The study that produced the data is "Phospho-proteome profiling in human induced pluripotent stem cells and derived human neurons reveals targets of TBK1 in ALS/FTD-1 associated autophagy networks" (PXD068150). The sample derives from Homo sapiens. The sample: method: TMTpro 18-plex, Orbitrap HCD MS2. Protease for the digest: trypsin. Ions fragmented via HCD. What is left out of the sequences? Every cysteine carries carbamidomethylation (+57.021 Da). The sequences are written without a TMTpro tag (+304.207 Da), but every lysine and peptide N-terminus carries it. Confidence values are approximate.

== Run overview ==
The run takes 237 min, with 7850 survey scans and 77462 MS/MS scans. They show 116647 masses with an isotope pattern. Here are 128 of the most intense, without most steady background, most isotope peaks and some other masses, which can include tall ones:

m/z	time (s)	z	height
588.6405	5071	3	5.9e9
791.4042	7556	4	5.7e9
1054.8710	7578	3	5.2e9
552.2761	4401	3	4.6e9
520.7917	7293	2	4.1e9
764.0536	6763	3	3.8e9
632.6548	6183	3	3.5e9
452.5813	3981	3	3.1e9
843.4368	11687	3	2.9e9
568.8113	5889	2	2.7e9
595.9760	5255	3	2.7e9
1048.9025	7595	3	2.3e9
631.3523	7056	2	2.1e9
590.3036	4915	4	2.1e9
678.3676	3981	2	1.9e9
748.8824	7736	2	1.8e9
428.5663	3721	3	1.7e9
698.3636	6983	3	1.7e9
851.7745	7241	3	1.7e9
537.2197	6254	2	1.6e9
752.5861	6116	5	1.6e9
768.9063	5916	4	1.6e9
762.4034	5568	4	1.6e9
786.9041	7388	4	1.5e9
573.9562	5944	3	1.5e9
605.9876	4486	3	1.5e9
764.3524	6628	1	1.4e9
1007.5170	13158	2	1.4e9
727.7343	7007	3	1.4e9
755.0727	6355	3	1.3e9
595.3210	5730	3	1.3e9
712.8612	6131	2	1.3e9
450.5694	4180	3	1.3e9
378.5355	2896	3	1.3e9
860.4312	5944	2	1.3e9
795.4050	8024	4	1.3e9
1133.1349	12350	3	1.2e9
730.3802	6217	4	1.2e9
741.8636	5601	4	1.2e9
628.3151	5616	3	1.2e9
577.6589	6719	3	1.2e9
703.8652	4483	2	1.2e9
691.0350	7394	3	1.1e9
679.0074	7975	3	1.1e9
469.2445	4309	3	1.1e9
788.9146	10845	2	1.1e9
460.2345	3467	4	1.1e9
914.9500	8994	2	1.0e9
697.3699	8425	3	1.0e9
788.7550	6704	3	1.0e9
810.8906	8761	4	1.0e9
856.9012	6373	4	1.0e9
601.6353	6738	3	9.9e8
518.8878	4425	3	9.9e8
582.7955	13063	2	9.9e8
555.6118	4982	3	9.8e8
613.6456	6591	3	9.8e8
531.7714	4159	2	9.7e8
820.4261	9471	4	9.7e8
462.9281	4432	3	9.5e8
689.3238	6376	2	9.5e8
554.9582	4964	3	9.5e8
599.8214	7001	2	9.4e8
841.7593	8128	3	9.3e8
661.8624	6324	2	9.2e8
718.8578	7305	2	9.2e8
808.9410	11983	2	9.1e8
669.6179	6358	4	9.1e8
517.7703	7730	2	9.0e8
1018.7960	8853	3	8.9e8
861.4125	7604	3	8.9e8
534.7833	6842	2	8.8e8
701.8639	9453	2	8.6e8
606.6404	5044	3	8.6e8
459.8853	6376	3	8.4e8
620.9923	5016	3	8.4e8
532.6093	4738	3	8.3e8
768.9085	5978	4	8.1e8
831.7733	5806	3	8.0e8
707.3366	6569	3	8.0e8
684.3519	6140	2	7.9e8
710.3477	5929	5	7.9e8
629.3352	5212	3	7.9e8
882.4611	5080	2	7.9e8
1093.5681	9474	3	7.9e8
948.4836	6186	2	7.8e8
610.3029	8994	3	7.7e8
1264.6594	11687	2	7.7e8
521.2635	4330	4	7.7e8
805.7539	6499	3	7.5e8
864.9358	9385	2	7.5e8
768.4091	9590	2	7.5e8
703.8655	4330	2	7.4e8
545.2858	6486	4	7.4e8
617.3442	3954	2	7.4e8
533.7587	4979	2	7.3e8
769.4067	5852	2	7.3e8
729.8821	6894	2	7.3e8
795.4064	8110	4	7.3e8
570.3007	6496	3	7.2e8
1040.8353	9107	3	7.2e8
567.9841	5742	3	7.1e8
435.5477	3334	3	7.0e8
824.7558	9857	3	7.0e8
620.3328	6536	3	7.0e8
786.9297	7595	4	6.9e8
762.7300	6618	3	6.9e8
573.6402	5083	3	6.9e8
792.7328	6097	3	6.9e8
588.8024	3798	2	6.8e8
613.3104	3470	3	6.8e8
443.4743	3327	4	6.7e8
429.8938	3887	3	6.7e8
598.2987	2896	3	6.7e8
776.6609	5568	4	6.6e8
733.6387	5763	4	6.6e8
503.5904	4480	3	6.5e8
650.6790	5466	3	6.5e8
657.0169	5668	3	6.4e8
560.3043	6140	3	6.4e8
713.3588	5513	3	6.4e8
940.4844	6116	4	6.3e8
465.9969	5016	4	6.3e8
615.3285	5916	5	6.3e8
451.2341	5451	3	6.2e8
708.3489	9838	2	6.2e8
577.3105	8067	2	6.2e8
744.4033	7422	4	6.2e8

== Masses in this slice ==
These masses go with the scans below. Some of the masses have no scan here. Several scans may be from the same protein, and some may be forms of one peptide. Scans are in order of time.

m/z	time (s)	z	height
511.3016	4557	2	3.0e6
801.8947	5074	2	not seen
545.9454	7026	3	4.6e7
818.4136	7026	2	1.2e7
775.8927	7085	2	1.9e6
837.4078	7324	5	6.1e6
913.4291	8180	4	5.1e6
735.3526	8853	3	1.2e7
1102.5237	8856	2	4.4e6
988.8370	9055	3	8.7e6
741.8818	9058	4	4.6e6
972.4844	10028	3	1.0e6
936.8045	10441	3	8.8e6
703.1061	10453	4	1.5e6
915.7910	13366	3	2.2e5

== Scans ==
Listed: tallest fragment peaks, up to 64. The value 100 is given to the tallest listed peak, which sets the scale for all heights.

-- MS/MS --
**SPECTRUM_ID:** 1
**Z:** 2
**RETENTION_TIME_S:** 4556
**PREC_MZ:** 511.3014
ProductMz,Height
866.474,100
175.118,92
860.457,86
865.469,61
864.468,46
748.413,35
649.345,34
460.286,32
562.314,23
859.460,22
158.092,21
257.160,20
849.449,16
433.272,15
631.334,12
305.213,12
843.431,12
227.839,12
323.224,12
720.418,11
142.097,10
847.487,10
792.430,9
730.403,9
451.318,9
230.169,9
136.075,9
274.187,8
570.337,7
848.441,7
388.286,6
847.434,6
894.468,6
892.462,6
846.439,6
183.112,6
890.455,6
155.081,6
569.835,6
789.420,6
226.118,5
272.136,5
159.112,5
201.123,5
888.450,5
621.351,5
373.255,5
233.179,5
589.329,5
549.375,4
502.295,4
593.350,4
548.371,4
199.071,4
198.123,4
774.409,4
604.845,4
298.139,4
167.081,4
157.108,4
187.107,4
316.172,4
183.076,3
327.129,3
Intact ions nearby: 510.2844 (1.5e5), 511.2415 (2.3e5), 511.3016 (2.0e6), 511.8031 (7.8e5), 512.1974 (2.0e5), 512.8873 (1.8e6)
Candidate sequences:
1. EAGSVVR [good]
Source protein: Dynamin-binding protein (DNMBP, Q6XZF7)
Fragment matches: 175.118 [y1], 274.187 [y2], 373.255 [y3], 460.286 [y4], 562.314 [b3], 649.345 [b4], 748.413 [b5], 847.487 [b6], 157.108 [y1-H2O], 158.092 [y1-NH3], 257.160 [y2-NH3], 570.337 [y6-H2O], 631.334 [b4-H2O], 730.403 [b5-H2O], 621.351 [a4], 720.418 [a5], 502.295 [parent-H2O^2], 305.213 [tag ion]

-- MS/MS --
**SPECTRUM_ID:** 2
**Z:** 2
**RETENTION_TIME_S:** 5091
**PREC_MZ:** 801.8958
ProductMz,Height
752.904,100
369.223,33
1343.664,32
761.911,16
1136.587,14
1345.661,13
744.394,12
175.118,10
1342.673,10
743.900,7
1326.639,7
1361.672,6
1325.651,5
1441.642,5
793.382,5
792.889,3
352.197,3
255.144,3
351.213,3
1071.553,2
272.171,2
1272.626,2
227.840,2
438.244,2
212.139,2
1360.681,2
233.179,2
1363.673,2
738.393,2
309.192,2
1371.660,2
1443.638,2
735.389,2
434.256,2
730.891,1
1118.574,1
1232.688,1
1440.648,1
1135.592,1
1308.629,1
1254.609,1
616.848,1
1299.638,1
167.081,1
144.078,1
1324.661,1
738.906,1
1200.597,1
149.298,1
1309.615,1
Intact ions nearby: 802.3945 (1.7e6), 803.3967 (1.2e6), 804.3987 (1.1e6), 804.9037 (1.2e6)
Candidate sequences: no confident match

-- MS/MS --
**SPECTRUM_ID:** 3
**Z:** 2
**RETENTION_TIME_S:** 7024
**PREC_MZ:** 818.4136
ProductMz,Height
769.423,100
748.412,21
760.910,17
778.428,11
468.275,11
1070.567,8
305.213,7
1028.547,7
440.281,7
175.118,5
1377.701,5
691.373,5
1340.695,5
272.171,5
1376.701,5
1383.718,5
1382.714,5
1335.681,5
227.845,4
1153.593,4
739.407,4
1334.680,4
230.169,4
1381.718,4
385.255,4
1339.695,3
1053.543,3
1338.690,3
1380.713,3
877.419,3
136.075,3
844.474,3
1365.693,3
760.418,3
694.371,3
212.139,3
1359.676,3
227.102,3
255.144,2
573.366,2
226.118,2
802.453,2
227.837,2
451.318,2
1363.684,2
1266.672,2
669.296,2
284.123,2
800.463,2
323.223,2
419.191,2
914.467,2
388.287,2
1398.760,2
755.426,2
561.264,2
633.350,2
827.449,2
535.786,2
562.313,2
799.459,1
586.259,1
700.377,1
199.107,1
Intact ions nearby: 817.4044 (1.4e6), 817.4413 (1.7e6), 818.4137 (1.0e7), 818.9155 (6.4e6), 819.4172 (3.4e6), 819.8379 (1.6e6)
Candidate sequences:
1. YPEGYRT(ph)LPR [firm]
Source protein: Pleckstrin homology domain-containing family A member 5 (PLEKHA5, Q9HAU0)
Fragment matches: 175.118 [y1], 272.171 [y2], 385.255 [y3], 468.275 [b1], 694.371 [b3], 914.467 [b5], 1070.567 [b6], 535.786 [b6^2], 255.144 [y2-NH3], 844.474 [y7-H3PO4], 1053.543 [b6-NH3], 1153.593 [b7-H3PO4], 1266.672 [b8-H3PO4], 440.281 [a1], 769.423 [parent-H3PO4^2], 199.107 [int(PE-CO)], 227.102 [int(PE)], 284.123 [int(PEG)], 136.075 [imm(Y)], 305.213 [tag ion]

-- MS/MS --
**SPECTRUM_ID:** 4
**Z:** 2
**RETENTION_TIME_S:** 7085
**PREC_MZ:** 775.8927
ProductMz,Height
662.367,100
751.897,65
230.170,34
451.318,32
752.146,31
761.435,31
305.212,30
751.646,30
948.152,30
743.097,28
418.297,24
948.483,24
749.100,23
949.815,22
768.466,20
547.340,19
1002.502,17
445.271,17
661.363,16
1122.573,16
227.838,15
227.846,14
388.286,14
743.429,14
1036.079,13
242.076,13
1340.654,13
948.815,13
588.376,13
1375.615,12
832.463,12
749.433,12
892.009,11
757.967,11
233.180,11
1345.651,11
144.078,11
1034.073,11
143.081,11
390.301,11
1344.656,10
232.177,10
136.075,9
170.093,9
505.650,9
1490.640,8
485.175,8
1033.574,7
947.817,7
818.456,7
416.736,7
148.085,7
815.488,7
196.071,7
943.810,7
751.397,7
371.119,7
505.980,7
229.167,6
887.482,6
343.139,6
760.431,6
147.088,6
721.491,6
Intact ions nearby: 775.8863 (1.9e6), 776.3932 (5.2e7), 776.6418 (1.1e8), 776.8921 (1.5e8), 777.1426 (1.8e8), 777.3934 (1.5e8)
Candidate sequences: unknown

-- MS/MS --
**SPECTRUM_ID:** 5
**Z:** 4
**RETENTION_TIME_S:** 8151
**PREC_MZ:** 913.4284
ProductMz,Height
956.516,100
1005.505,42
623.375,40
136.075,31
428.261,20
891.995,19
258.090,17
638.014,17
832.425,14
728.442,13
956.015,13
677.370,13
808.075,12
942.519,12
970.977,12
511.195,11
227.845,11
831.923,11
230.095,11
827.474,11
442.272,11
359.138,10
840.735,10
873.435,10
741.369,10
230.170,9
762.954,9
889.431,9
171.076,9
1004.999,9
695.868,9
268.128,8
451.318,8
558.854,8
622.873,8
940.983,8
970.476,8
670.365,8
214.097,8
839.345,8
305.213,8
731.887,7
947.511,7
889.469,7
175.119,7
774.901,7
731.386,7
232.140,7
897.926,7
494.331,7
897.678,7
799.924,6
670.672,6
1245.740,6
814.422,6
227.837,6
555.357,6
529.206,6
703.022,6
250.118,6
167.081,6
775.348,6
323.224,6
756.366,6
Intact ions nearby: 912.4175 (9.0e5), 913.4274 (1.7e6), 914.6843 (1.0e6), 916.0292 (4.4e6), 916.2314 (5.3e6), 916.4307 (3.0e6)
Candidate sequences:
1. ERPISM(ox)INEASNYNVTSDYAVHPM(ox)S(ph)PVGR [good]
Source protein: Pleckstrin homology domain-containing family A member 5 (PLEKHA5, Q9HAU0)
Fragment matches: 175.119 [y1], 232.140 [y2], 428.261 [y4], 839.345 [y7], 695.868 [b9^2], 731.386 [b10^2], 774.901 [b11^2], 831.923 [b12^2], 970.476 [b14^2], 741.369 [y7-H3PO4], 775.348 [y7-CH4SO], 136.075 [imm(Y)], 305.213 [tag ion], 731.887 [b10^2 iso1], 832.425 [b12^2 iso1], 970.977 [b14^2 iso1]

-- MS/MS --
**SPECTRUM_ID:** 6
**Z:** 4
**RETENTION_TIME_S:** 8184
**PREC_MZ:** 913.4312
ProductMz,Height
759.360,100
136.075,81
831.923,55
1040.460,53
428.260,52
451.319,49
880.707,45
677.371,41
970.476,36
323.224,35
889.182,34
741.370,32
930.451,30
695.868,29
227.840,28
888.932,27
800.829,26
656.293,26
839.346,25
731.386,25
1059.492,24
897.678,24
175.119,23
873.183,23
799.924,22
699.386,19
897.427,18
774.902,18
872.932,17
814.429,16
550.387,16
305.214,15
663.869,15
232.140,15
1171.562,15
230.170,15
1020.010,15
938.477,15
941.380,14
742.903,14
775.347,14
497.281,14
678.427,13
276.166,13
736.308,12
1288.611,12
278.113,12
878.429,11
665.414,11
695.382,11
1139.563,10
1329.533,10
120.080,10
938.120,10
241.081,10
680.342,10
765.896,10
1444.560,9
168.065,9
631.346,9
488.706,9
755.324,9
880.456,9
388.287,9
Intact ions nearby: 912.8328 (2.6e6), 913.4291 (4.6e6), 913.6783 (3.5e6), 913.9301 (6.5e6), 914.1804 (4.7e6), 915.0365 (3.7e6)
The same precursor as scan 5. The peaks in common include that scan's b10^2, b11^2, b12^2, b14^2, y1, y2, y4 and y7.
Candidate sequences:
1. ERPISM(ox)INEASNYNVTSDYAVHPM(ox)S(ph)PVGR [firm]
Source protein: Pleckstrin homology domain-containing family A member 5 (PLEKHA5, Q9HAU0)
Fragment matches: 175.119 [y1], 232.140 [y2], 428.260 [y4], 839.346 [y7], 488.706 [y8^2], 631.346 [b8^2], 695.868 [b9^2], 731.386 [b10^2], 774.902 [b11^2], 831.923 [b12^2], 970.476 [b14^2], 1020.010 [b15^2], 1171.562 [b18^2], 1288.611 [b20^2], 938.120 [b22^3], 497.281 [y5-H3PO4], 741.370 [y7-H3PO4], 775.347 [y7-CH4SO], 878.429 [y8-H3PO4], 765.896 [b11-H2O^2], 888.932 [parent-H3PO4^4], 897.427 [parent-CH4SO^4], 136.075 [imm(Y)], 305.214 [tag ion], 889.182 [parent-H3PO4^4 iso1], 897.678 [parent-CH4SO^4 iso1]

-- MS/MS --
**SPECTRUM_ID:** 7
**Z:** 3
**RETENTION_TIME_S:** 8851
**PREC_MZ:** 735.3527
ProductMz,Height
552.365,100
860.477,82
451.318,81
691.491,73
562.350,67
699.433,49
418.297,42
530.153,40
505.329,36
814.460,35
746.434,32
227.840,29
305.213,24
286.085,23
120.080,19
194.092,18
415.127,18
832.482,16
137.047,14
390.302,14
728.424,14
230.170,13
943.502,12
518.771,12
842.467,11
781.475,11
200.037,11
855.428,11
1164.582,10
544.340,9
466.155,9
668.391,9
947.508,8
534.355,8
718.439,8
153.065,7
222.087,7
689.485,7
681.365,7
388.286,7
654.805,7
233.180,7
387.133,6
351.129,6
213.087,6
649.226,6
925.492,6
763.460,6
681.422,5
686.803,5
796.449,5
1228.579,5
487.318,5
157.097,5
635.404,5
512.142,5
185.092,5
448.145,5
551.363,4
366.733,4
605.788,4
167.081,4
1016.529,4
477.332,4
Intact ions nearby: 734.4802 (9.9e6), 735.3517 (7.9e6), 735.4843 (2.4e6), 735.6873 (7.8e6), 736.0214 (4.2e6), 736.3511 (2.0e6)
Candidate sequences:
1. LSGPSNSS(ph)M(ox)EDFTK [good]
Source protein: Isoform 2 of Ras GTPase-activating protein nGAP (RASAL2, Q9UJF2-2) (or a close relative)
Fragment matches: 451.318 [y1], 552.365 [y2], 699.433 [y3], 814.460 [y4], 943.502 [y5], 418.297 [b1], 505.329 [b2], 562.350 [b3], 746.434 [b5], 860.477 [b6], 947.508 [b7], 681.422 [y3-H2O], 796.449 [y4-H2O], 925.492 [y5-H2O], 487.318 [b2-H2O], 544.340 [b3-H2O], 728.424 [b5-H2O], 842.467 [b6-H2O], 1016.529 [b8-H3PO4], 390.302 [a1], 477.332 [a2], 534.355 [a3], 718.439 [a5], 832.482 [a6], 157.097 [int(PS-CO)], 167.081 [int(PS-H2O)], 185.092 [int(PS)], 120.080 [imm(F)], 305.213 [tag ion]
Apparently also in the isolation window: ISYIPDEEVSSPSPPQR/3 at m/z 735.72, with 668.391 [b3], 681.365 [y6], 781.475 [b4], 855.428 [y8]

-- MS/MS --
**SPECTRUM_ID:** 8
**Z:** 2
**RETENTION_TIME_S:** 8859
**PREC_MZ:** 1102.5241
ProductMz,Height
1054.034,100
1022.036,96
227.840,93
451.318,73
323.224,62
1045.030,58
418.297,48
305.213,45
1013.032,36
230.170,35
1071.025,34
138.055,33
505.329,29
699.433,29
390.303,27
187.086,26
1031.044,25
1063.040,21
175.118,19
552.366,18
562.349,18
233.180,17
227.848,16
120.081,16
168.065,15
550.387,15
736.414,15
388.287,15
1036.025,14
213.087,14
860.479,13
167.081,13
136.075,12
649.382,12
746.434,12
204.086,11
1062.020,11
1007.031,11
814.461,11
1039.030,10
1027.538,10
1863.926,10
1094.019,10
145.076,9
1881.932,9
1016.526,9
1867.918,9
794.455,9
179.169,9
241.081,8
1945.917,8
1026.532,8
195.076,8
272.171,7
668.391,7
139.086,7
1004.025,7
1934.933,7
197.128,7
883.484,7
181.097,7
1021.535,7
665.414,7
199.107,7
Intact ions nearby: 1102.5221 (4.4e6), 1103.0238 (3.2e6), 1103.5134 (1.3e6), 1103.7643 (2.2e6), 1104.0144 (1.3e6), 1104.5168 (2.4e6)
Same neutral mass as scan 7, at another charge and at about the same time. The peaks in common include scan 7's b2, b3, b5, b6, y1, y2, y3 and y4.
Candidate sequences:
1. LSGPSNSS(ph)M(ox)EDFTK [tentative]
2. LSGPSNS(ph)SM(ox)EDFTK [tentative]
Source protein: Isoform 2 of Ras GTPase-activating protein nGAP (RASAL2, Q9UJF2-2) (or a close relative)
Fragment matches, assuming the first: 451.318 [y1], 552.366 [y2], 699.433 [y3], 814.461 [y4], 418.297 [b1], 505.329 [b2], 562.349 [b3], 746.434 [b5], 860.479 [b6], 1026.532 [y6-CH4SO], 1016.526 [b8-H3PO4], 390.303 [a1], 1094.019 [parent-NH3^2], 120.081 [imm(F)], 305.213 [tag ion], 1027.538 [y6-CH4SO iso1]

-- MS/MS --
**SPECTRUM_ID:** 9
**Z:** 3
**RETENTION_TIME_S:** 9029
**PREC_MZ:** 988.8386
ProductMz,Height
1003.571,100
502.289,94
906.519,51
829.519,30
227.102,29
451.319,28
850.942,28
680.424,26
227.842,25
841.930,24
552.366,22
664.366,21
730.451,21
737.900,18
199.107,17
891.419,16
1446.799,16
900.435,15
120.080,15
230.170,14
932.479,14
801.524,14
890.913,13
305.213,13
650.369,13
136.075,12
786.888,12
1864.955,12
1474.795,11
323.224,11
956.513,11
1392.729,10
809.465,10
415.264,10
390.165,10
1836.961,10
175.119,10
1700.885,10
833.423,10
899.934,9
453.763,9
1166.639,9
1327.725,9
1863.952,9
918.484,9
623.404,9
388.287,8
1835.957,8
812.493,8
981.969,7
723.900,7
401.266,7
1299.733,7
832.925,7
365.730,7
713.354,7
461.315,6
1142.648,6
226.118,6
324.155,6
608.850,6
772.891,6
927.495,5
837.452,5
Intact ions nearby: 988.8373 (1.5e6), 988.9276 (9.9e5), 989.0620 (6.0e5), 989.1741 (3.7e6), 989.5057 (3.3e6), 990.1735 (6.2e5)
Candidate sequences:
1. RTVS(ph)VPSEGQFPEYPPEGATK [fair]
2. RT(ph)VSVPSEGQFPEYPPEGATK [speculative]
Source protein: Isoform 2 of Ras GTPase-activating protein nGAP (RASAL2, Q9UJF2-2)
Fragment matches, assuming the first: 451.319 [y1], 552.366 [y2], 623.404 [y3], 680.424 [y4], 809.465 [y5], 906.519 [y6], 453.763 [y6^2], 1003.571 [y7], 502.289 [y7^2], 1166.639 [y8], 1392.729 [y10], 461.315 [b1], 927.495 [b5], 713.354 [b10^2], 786.888 [b11^2], 899.934 [b13^2], 730.451 [b4-H3PO4], 365.730 [b4-H3PO4^2], 829.519 [b5-H3PO4], 415.264 [b5-H3PO4^2], 1142.648 [b8-H3PO4], 1327.725 [b10-H3PO4], 664.366 [b10-H3PO4^2], 1474.795 [b11-H3PO4], 737.900 [b11-H3PO4^2], 1700.885 [b13-H3PO4], 850.942 [b13-H3PO4^2], 891.419 [b13-NH3^2], 1863.952 [b14-H3PO4], 932.479 [b14-H3PO4^2], 199.107 [int(PE-CO)], 227.102 [int(PE)], 324.155 [int(PPE)], 390.165 [int(PEY)], 120.080 [imm(F)], 136.075 [imm(Y)], 305.213 [tag ion], 900.435 [b13^2 iso1], 1864.955 [b14-H3PO4 iso1]

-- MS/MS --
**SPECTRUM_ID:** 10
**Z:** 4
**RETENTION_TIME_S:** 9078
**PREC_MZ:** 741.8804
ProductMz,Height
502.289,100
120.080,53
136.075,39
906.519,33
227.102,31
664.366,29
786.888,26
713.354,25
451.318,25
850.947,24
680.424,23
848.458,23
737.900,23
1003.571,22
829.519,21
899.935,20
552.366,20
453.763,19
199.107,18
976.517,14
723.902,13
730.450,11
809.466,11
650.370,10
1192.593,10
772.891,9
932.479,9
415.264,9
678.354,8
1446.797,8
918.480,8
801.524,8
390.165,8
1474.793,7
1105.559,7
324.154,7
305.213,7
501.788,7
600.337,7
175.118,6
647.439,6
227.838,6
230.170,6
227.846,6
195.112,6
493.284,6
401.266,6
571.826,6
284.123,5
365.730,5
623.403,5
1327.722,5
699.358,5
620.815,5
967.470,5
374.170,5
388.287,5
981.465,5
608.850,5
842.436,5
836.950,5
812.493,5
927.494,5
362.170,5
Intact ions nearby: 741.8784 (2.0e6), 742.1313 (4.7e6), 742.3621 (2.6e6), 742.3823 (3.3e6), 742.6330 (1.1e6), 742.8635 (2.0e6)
Candidate sequences:
1. RTVS(ph)VPSEGQFPEYPPEGATK [fair]
2. RT(ph)VSVPSEGQFPEYPPEGATK [speculative]
Source protein: Isoform 2 of Ras GTPase-activating protein nGAP (RASAL2, Q9UJF2-2)
Fragment matches, assuming the first: 451.318 [y1], 552.366 [y2], 623.403 [y3], 680.424 [y4], 809.466 [y5], 906.519 [y6], 453.763 [y6^2], 1003.571 [y7], 502.289 [y7^2], 927.494 [b5], 620.815 [b8^2], 713.354 [b10^2], 786.888 [b11^2], 899.935 [b13^2], 981.465 [b14^2], 493.284 [y7-H2O^2], 730.450 [b4-H3PO4], 365.730 [b4-H3PO4^2], 829.519 [b5-H3PO4], 415.264 [b5-H3PO4^2], 571.826 [b8-H3PO4^2], 600.337 [b9-H3PO4^2], 1327.722 [b10-H3PO4], 664.366 [b10-H3PO4^2], 1474.793 [b11-H3PO4], 737.900 [b11-H3PO4^2], 850.947 [b13-H3PO4^2], 932.479 [b14-H3PO4^2], 195.112 [int(PP)], 199.107 [int(PE-CO)], 227.102 [int(PE)], 284.123 [int(PEG)], 324.154 [int(PPE)], 374.170 [int(FPE)], 390.165 [int(PEY)], 120.080 [imm(F)], 136.075 [imm(Y)], 305.213 [tag ion]

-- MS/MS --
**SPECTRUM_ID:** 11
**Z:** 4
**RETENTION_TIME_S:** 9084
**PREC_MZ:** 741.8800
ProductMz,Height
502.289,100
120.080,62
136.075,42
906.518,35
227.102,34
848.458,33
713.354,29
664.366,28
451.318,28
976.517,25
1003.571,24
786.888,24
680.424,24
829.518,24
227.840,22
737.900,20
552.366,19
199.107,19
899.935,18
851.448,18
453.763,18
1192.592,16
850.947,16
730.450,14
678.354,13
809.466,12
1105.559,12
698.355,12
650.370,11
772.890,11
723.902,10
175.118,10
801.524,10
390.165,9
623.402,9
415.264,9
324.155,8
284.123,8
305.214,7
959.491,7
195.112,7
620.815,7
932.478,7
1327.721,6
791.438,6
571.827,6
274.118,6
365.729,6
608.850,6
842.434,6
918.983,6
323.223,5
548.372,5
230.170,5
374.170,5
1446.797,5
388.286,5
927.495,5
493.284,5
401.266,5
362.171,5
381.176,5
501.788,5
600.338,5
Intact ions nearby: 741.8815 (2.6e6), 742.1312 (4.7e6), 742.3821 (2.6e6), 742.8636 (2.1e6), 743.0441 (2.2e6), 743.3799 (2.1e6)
Candidate sequences:
1. RTVS(ph)VPSEGQFPEYPPEGATK [fair]
2. RT(ph)VSVPSEGQFPEYPPEGATK [speculative]
Source protein: Isoform 2 of Ras GTPase-activating protein nGAP (RASAL2, Q9UJF2-2)
Fragment matches, assuming the first: 451.318 [y1], 552.366 [y2], 623.402 [y3], 680.424 [y4], 809.466 [y5], 906.518 [y6], 453.763 [y6^2], 1003.571 [y7], 502.289 [y7^2], 927.495 [b5], 620.815 [b8^2], 713.354 [b10^2], 786.888 [b11^2], 899.935 [b13^2], 493.284 [y7-H2O^2], 730.450 [b4-H3PO4], 365.729 [b4-H3PO4^2], 829.518 [b5-H3PO4], 415.264 [b5-H3PO4^2], 571.827 [b8-H3PO4^2], 600.338 [b9-H3PO4^2], 1327.721 [b10-H3PO4], 664.366 [b10-H3PO4^2], 737.900 [b11-H3PO4^2], 850.947 [b13-H3PO4^2], 932.478 [b14-H3PO4^2], 195.112 [int(PP)], 199.107 [int(PE-CO)], 227.102 [int(PE)], 284.123 [int(PEG)], 324.155 [int(PPE)], 374.170 [int(FPE)], 381.176 [int(PPEG)], 390.165 [int(PEY)], 120.080 [imm(F)], 136.075 [imm(Y)], 305.214 [tag ion], 851.448 [b13-H3PO4^2 iso1]

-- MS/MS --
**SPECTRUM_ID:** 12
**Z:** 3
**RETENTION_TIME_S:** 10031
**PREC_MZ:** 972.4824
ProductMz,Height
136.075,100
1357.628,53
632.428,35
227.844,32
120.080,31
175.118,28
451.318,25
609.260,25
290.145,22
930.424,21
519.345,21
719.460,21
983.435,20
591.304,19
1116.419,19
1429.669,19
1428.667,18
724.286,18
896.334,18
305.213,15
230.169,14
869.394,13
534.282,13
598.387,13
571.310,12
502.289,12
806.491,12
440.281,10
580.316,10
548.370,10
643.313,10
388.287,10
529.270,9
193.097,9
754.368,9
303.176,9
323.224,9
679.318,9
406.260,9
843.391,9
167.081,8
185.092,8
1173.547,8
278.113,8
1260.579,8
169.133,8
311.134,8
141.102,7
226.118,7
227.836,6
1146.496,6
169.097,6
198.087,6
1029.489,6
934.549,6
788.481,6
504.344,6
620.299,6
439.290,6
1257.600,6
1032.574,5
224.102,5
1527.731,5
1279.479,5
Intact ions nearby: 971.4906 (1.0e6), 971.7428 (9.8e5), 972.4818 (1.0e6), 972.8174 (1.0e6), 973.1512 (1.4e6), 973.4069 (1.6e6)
Candidate sequences:
1. TLLSSQS(ph)SSLVAPSGSVSAENPEQR [good]
Source protein: Dynamin-binding protein (DNMBP, Q6XZF7)
Fragment matches: 175.118 [y1], 303.176 [y2], 529.270 [y4], 643.313 [y5], 843.391 [y7], 930.424 [y8], 1029.489 [y9], 1173.547 [y11], 1260.579 [y12], 1357.628 [y13], 679.318 [y13^2], 1428.667 [y14], 1527.731 [y15], 406.260 [b1], 519.345 [b2], 632.428 [b3], 719.460 [b4], 806.491 [b5], 934.549 [b6], 788.481 [b5-H2O], 1257.600 [b9-H2O], 305.213 [tag ion], 1429.669 [y14 iso1]

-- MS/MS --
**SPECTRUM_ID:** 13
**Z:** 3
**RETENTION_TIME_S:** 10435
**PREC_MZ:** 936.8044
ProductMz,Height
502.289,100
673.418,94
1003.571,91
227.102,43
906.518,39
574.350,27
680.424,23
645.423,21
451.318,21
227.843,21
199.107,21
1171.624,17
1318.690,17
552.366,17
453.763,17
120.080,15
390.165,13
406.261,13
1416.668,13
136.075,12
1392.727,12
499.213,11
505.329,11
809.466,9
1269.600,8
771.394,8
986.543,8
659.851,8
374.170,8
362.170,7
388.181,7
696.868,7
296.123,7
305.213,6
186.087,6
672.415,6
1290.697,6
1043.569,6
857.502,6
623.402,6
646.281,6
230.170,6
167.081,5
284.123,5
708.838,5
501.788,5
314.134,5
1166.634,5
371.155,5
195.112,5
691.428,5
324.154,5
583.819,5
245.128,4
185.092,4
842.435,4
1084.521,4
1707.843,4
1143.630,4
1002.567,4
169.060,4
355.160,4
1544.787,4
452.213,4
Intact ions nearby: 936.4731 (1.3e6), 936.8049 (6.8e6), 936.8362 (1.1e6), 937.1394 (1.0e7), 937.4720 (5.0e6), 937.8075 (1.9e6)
Candidate sequences:
1. TVS(ph)VPSEGQFPEYPPEGATK [good]
Source protein: Isoform 2 of Ras GTPase-activating protein nGAP (RASAL2, Q9UJF2-2)
Fragment matches: 451.318 [y1], 552.366 [y2], 623.402 [y3], 680.424 [y4], 809.466 [y5], 906.518 [y6], 453.763 [y6^2], 1003.571 [y7], 502.289 [y7^2], 1166.634 [y8], 583.819 [y8^2], 1392.727 [y10], 696.868 [y10^2], 406.261 [b1], 505.329 [b2], 771.394 [b4], 1084.521 [b7], 1269.600 [b9], 1416.668 [b10], 574.350 [b3-H3PO4], 673.418 [b4-H3PO4], 857.502 [b6-H3PO4], 986.543 [b7-H3PO4], 1043.569 [b8-H3PO4], 1171.624 [b9-H3PO4], 1318.690 [b10-H3PO4], 1544.787 [b12-H3PO4], 1707.843 [b13-H3PO4], 167.081 [int(PS-H2O)], 185.092 [int(PS)], 186.087 [int(GQ)], 195.112 [int(PP)], 199.107 [int(PE-CO)], 227.102 [int(PE)], 245.128 [int(FP)], 284.123 [int(PEG)], 296.123 [int(PSE-H2O)], 314.134 [int(PSE)], 324.154 [int(PPE)], 355.160 [int(PEGA)], 371.155 [int(PSEG)], 374.170 [int(FPE)], 390.165 [int(PEY)], 452.213 [int(PPEGA)], 499.213 [int(PSEGQ)], 646.281 [int(PSEGQF)], 120.080 [imm(F)], 136.075 [imm(Y)], 305.213 [tag ion]

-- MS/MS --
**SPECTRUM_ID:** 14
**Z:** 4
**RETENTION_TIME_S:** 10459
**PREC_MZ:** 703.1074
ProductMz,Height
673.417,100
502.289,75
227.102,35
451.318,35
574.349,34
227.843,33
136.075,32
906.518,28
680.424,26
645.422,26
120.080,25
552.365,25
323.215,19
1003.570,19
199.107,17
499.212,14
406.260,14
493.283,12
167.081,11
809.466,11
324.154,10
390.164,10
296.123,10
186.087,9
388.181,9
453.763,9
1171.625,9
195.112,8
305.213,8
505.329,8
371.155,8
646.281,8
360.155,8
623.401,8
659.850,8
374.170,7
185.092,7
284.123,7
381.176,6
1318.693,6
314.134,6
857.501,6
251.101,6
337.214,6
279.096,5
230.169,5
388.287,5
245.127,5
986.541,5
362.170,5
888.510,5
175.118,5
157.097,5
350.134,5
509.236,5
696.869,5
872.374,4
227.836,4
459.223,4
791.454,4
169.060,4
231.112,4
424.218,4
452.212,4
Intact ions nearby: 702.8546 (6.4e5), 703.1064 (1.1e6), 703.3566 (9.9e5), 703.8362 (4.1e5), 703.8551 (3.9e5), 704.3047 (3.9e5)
Candidate sequences:
1. TVS(ph)VPSEGQFPEYPPEGATK picked at isotope +1 [firm]
Source protein: Isoform 2 of Ras GTPase-activating protein nGAP (RASAL2, Q9UJF2-2)
Fragment matches: 451.318 [y1], 552.365 [y2], 623.401 [y3], 680.424 [y4], 809.466 [y5], 906.518 [y6], 453.763 [y6^2], 1003.570 [y7], 502.289 [y7^2], 696.869 [y10^2], 406.260 [b1], 505.329 [b2], 791.454 [y5-H2O], 888.510 [y6-H2O], 493.283 [y7-H2O^2], 574.349 [b3-H3PO4], 673.417 [b4-H3PO4], 857.501 [b6-H3PO4], 986.541 [b7-H3PO4], 1171.625 [b9-H3PO4], 1318.693 [b10-H3PO4], 157.097 [int(PS-CO)], 167.081 [int(PS-H2O)], 185.092 [int(PS)], 186.087 [int(GQ)], 195.112 [int(PP)], 199.107 [int(PE-CO)], 227.102 [int(PE)], 245.127 [int(FP)], 284.123 [int(PEG)], 296.123 [int(PSE-H2O)], 314.134 [int(PSE)], 324.154 [int(PPE)], 371.155 [int(PSEG)], 374.170 [int(FPE)], 381.176 [int(PPEG)], 390.164 [int(PEY)], 452.212 [int(PPEGA)], 499.212 [int(PSEGQ)], 646.281 [int(PSEGQF)], 120.080 [imm(F)], 136.075 [imm(Y)], 305.213 [tag ion]

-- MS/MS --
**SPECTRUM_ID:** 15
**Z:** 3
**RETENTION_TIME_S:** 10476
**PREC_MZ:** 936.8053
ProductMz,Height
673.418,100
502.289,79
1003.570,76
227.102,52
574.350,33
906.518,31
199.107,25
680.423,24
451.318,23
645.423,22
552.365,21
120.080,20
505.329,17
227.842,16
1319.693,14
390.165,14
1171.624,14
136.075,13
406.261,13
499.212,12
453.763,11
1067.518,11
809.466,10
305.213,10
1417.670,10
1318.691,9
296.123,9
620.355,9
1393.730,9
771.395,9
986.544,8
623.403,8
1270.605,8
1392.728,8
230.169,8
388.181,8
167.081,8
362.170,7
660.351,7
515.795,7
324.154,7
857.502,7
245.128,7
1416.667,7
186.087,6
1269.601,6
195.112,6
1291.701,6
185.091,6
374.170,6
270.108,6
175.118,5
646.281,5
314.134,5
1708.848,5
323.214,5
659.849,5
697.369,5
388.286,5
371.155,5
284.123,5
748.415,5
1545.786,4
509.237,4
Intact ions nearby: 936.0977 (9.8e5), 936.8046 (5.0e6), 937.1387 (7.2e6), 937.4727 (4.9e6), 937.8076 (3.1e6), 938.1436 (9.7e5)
Same precursor as scan 13. The peaks in common include that scan's y3, y4, y5, y6, y6^2, y7, y7^2 and y10.
Candidate sequences:
1. TVS(ph)VPSEGQFPEYPPEGATK [firm]
Source protein: Isoform 2 of Ras GTPase-activating protein nGAP (RASAL2, Q9UJF2-2)
Fragment matches: 451.318 [y1], 552.365 [y2], 623.403 [y3], 680.423 [y4], 809.466 [y5], 906.518 [y6], 453.763 [y6^2], 1003.570 [y7], 502.289 [y7^2], 1392.728 [y10], 406.261 [b1], 505.329 [b2], 771.395 [b4], 1269.601 [b9], 1416.667 [b10], 574.350 [b3-H3PO4], 673.418 [b4-H3PO4], 857.502 [b6-H3PO4], 986.544 [b7-H3PO4], 1171.624 [b9-H3PO4], 1318.691 [b10-H3PO4], 167.081 [int(PS-H2O)], 185.091 [int(PS)], 186.087 [int(GQ)], 195.112 [int(PP)], 199.107 [int(PE-CO)], 227.102 [int(PE)], 245.128 [int(FP)], 284.123 [int(PEG)], 296.123 [int(PSE-H2O)], 314.134 [int(PSE)], 324.154 [int(PPE)], 371.155 [int(PSEG)], 374.170 [int(FPE)], 390.165 [int(PEY)], 499.212 [int(PSEGQ)], 646.281 [int(PSEGQF)], 120.080 [imm(F)], 136.075 [imm(Y)], 305.213 [tag ion], 1270.605 [b9 iso1], 1319.693 [b10-H3PO4 iso1], 1393.730 [y10 iso1], 1417.670 [b10 iso1]

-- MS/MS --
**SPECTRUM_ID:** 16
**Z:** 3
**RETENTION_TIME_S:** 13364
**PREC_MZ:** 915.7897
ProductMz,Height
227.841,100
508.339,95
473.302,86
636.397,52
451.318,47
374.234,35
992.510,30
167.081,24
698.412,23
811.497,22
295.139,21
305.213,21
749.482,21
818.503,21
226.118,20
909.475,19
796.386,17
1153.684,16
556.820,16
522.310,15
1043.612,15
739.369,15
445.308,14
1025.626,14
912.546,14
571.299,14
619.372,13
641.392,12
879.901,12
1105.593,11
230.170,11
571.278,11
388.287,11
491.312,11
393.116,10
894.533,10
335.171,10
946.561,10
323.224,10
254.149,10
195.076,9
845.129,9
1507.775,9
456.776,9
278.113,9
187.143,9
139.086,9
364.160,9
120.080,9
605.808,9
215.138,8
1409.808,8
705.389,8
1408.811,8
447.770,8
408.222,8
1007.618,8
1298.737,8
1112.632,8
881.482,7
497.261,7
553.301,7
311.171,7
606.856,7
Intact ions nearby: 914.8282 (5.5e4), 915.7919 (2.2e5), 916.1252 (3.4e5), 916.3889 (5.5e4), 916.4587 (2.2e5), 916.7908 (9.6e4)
Candidate sequences:
1. S(ph)VPAGLTLQSVS(ph)PQS(ph)LQGK [good]
Source protein: Pleckstrin homology domain-containing family A member 5 (PLEKHA5, Q9HAU0)
Fragment matches: 451.318 [y1], 508.339 [y2], 636.397 [y3], 749.482 [y4], 571.299 [y7^2], 571.278 [b2], 739.369 [b4], 796.386 [b5], 909.475 [b6], 491.312 [y2-NH3], 619.372 [y3-NH3], 818.503 [y5-H3PO4], 946.561 [y6-H3PO4], 1043.612 [y7-H3PO4], 522.310 [y7-H3PO4^2], 605.808 [y8-H3PO4^2], 473.302 [b2-H3PO4], 641.392 [b4-H3PO4], 698.412 [b5-H3PO4], 811.497 [b6-H3PO4], 912.546 [b7-H3PO4], 992.510 [b7-H2O], 1025.626 [b8-H3PO4], 1105.593 [b8-H2O], 1153.684 [b9-H3PO4], 881.482 [a6], 187.143 [int(LT-CO)], 215.138 [int(LT)], 226.118 [int(PQ)], 393.116 [int(S(ph)PQ)], 305.213 [tag ion]

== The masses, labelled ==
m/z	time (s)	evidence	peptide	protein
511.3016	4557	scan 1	EAGSVVR	DNMBP
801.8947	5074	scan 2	no label	-
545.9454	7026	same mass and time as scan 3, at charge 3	YPEGYRT(ph)LPR	PLEKHA5
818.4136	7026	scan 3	YPEGYRT(ph)LPR	PLEKHA5
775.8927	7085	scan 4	no label	-
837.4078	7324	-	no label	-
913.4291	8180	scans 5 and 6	ERPISM(ox)INEASNYNVTSDYAVHPM(ox)S(ph)PVGR	PLEKHA5
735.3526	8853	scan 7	LSGPSNSS(ph)M(ox)EDFTK	RASAL2 (or a close relative)
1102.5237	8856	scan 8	LSGPSNSS(ph)M(ox)EDFTK (site uncertain)	RASAL2 (or a close relative)
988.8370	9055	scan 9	RTVS(ph)VPSEGQFPEYPPEGATK (site uncertain)	RASAL2
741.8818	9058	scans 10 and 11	RTVS(ph)VPSEGQFPEYPPEGATK (site uncertain)	RASAL2
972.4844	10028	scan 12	TLLSSQS(ph)SSLVAPSGSVSAENPEQR	DNMBP
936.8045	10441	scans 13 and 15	TVS(ph)VPSEGQFPEYPPEGATK	RASAL2
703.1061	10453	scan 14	TVS(ph)VPSEGQFPEYPPEGATK picked at isotope +1	RASAL2
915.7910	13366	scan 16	S(ph)VPAGLTLQSVS(ph)PQS(ph)LQGK	PLEKHA5

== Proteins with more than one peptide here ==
- Scans 1 and 12: 2 peptides of Dynamin-binding protein (DNMBP, Q6XZF7). These scans cover residues 2-8 and 756-780 of its 1577 residues.
- Scans 3, 5, 6 and 16: 3 peptides of Pleckstrin homology domain-containing family A member 5 (PLEKHA5, Q9HAU0). These scans cover residues 116-144, 454-463 and 596-614 of its 1116 residues.
- Scans 7, 8, 9, 10, 11, 13, 14 and 15: 3 peptides of Isoform 2 of Ras GTPase-activating protein nGAP (RASAL2, Q9UJF2-2). These scans cover residues 131-151 and 964-977 of its 1280 residues. 1 of the peptides could also come from a close relative.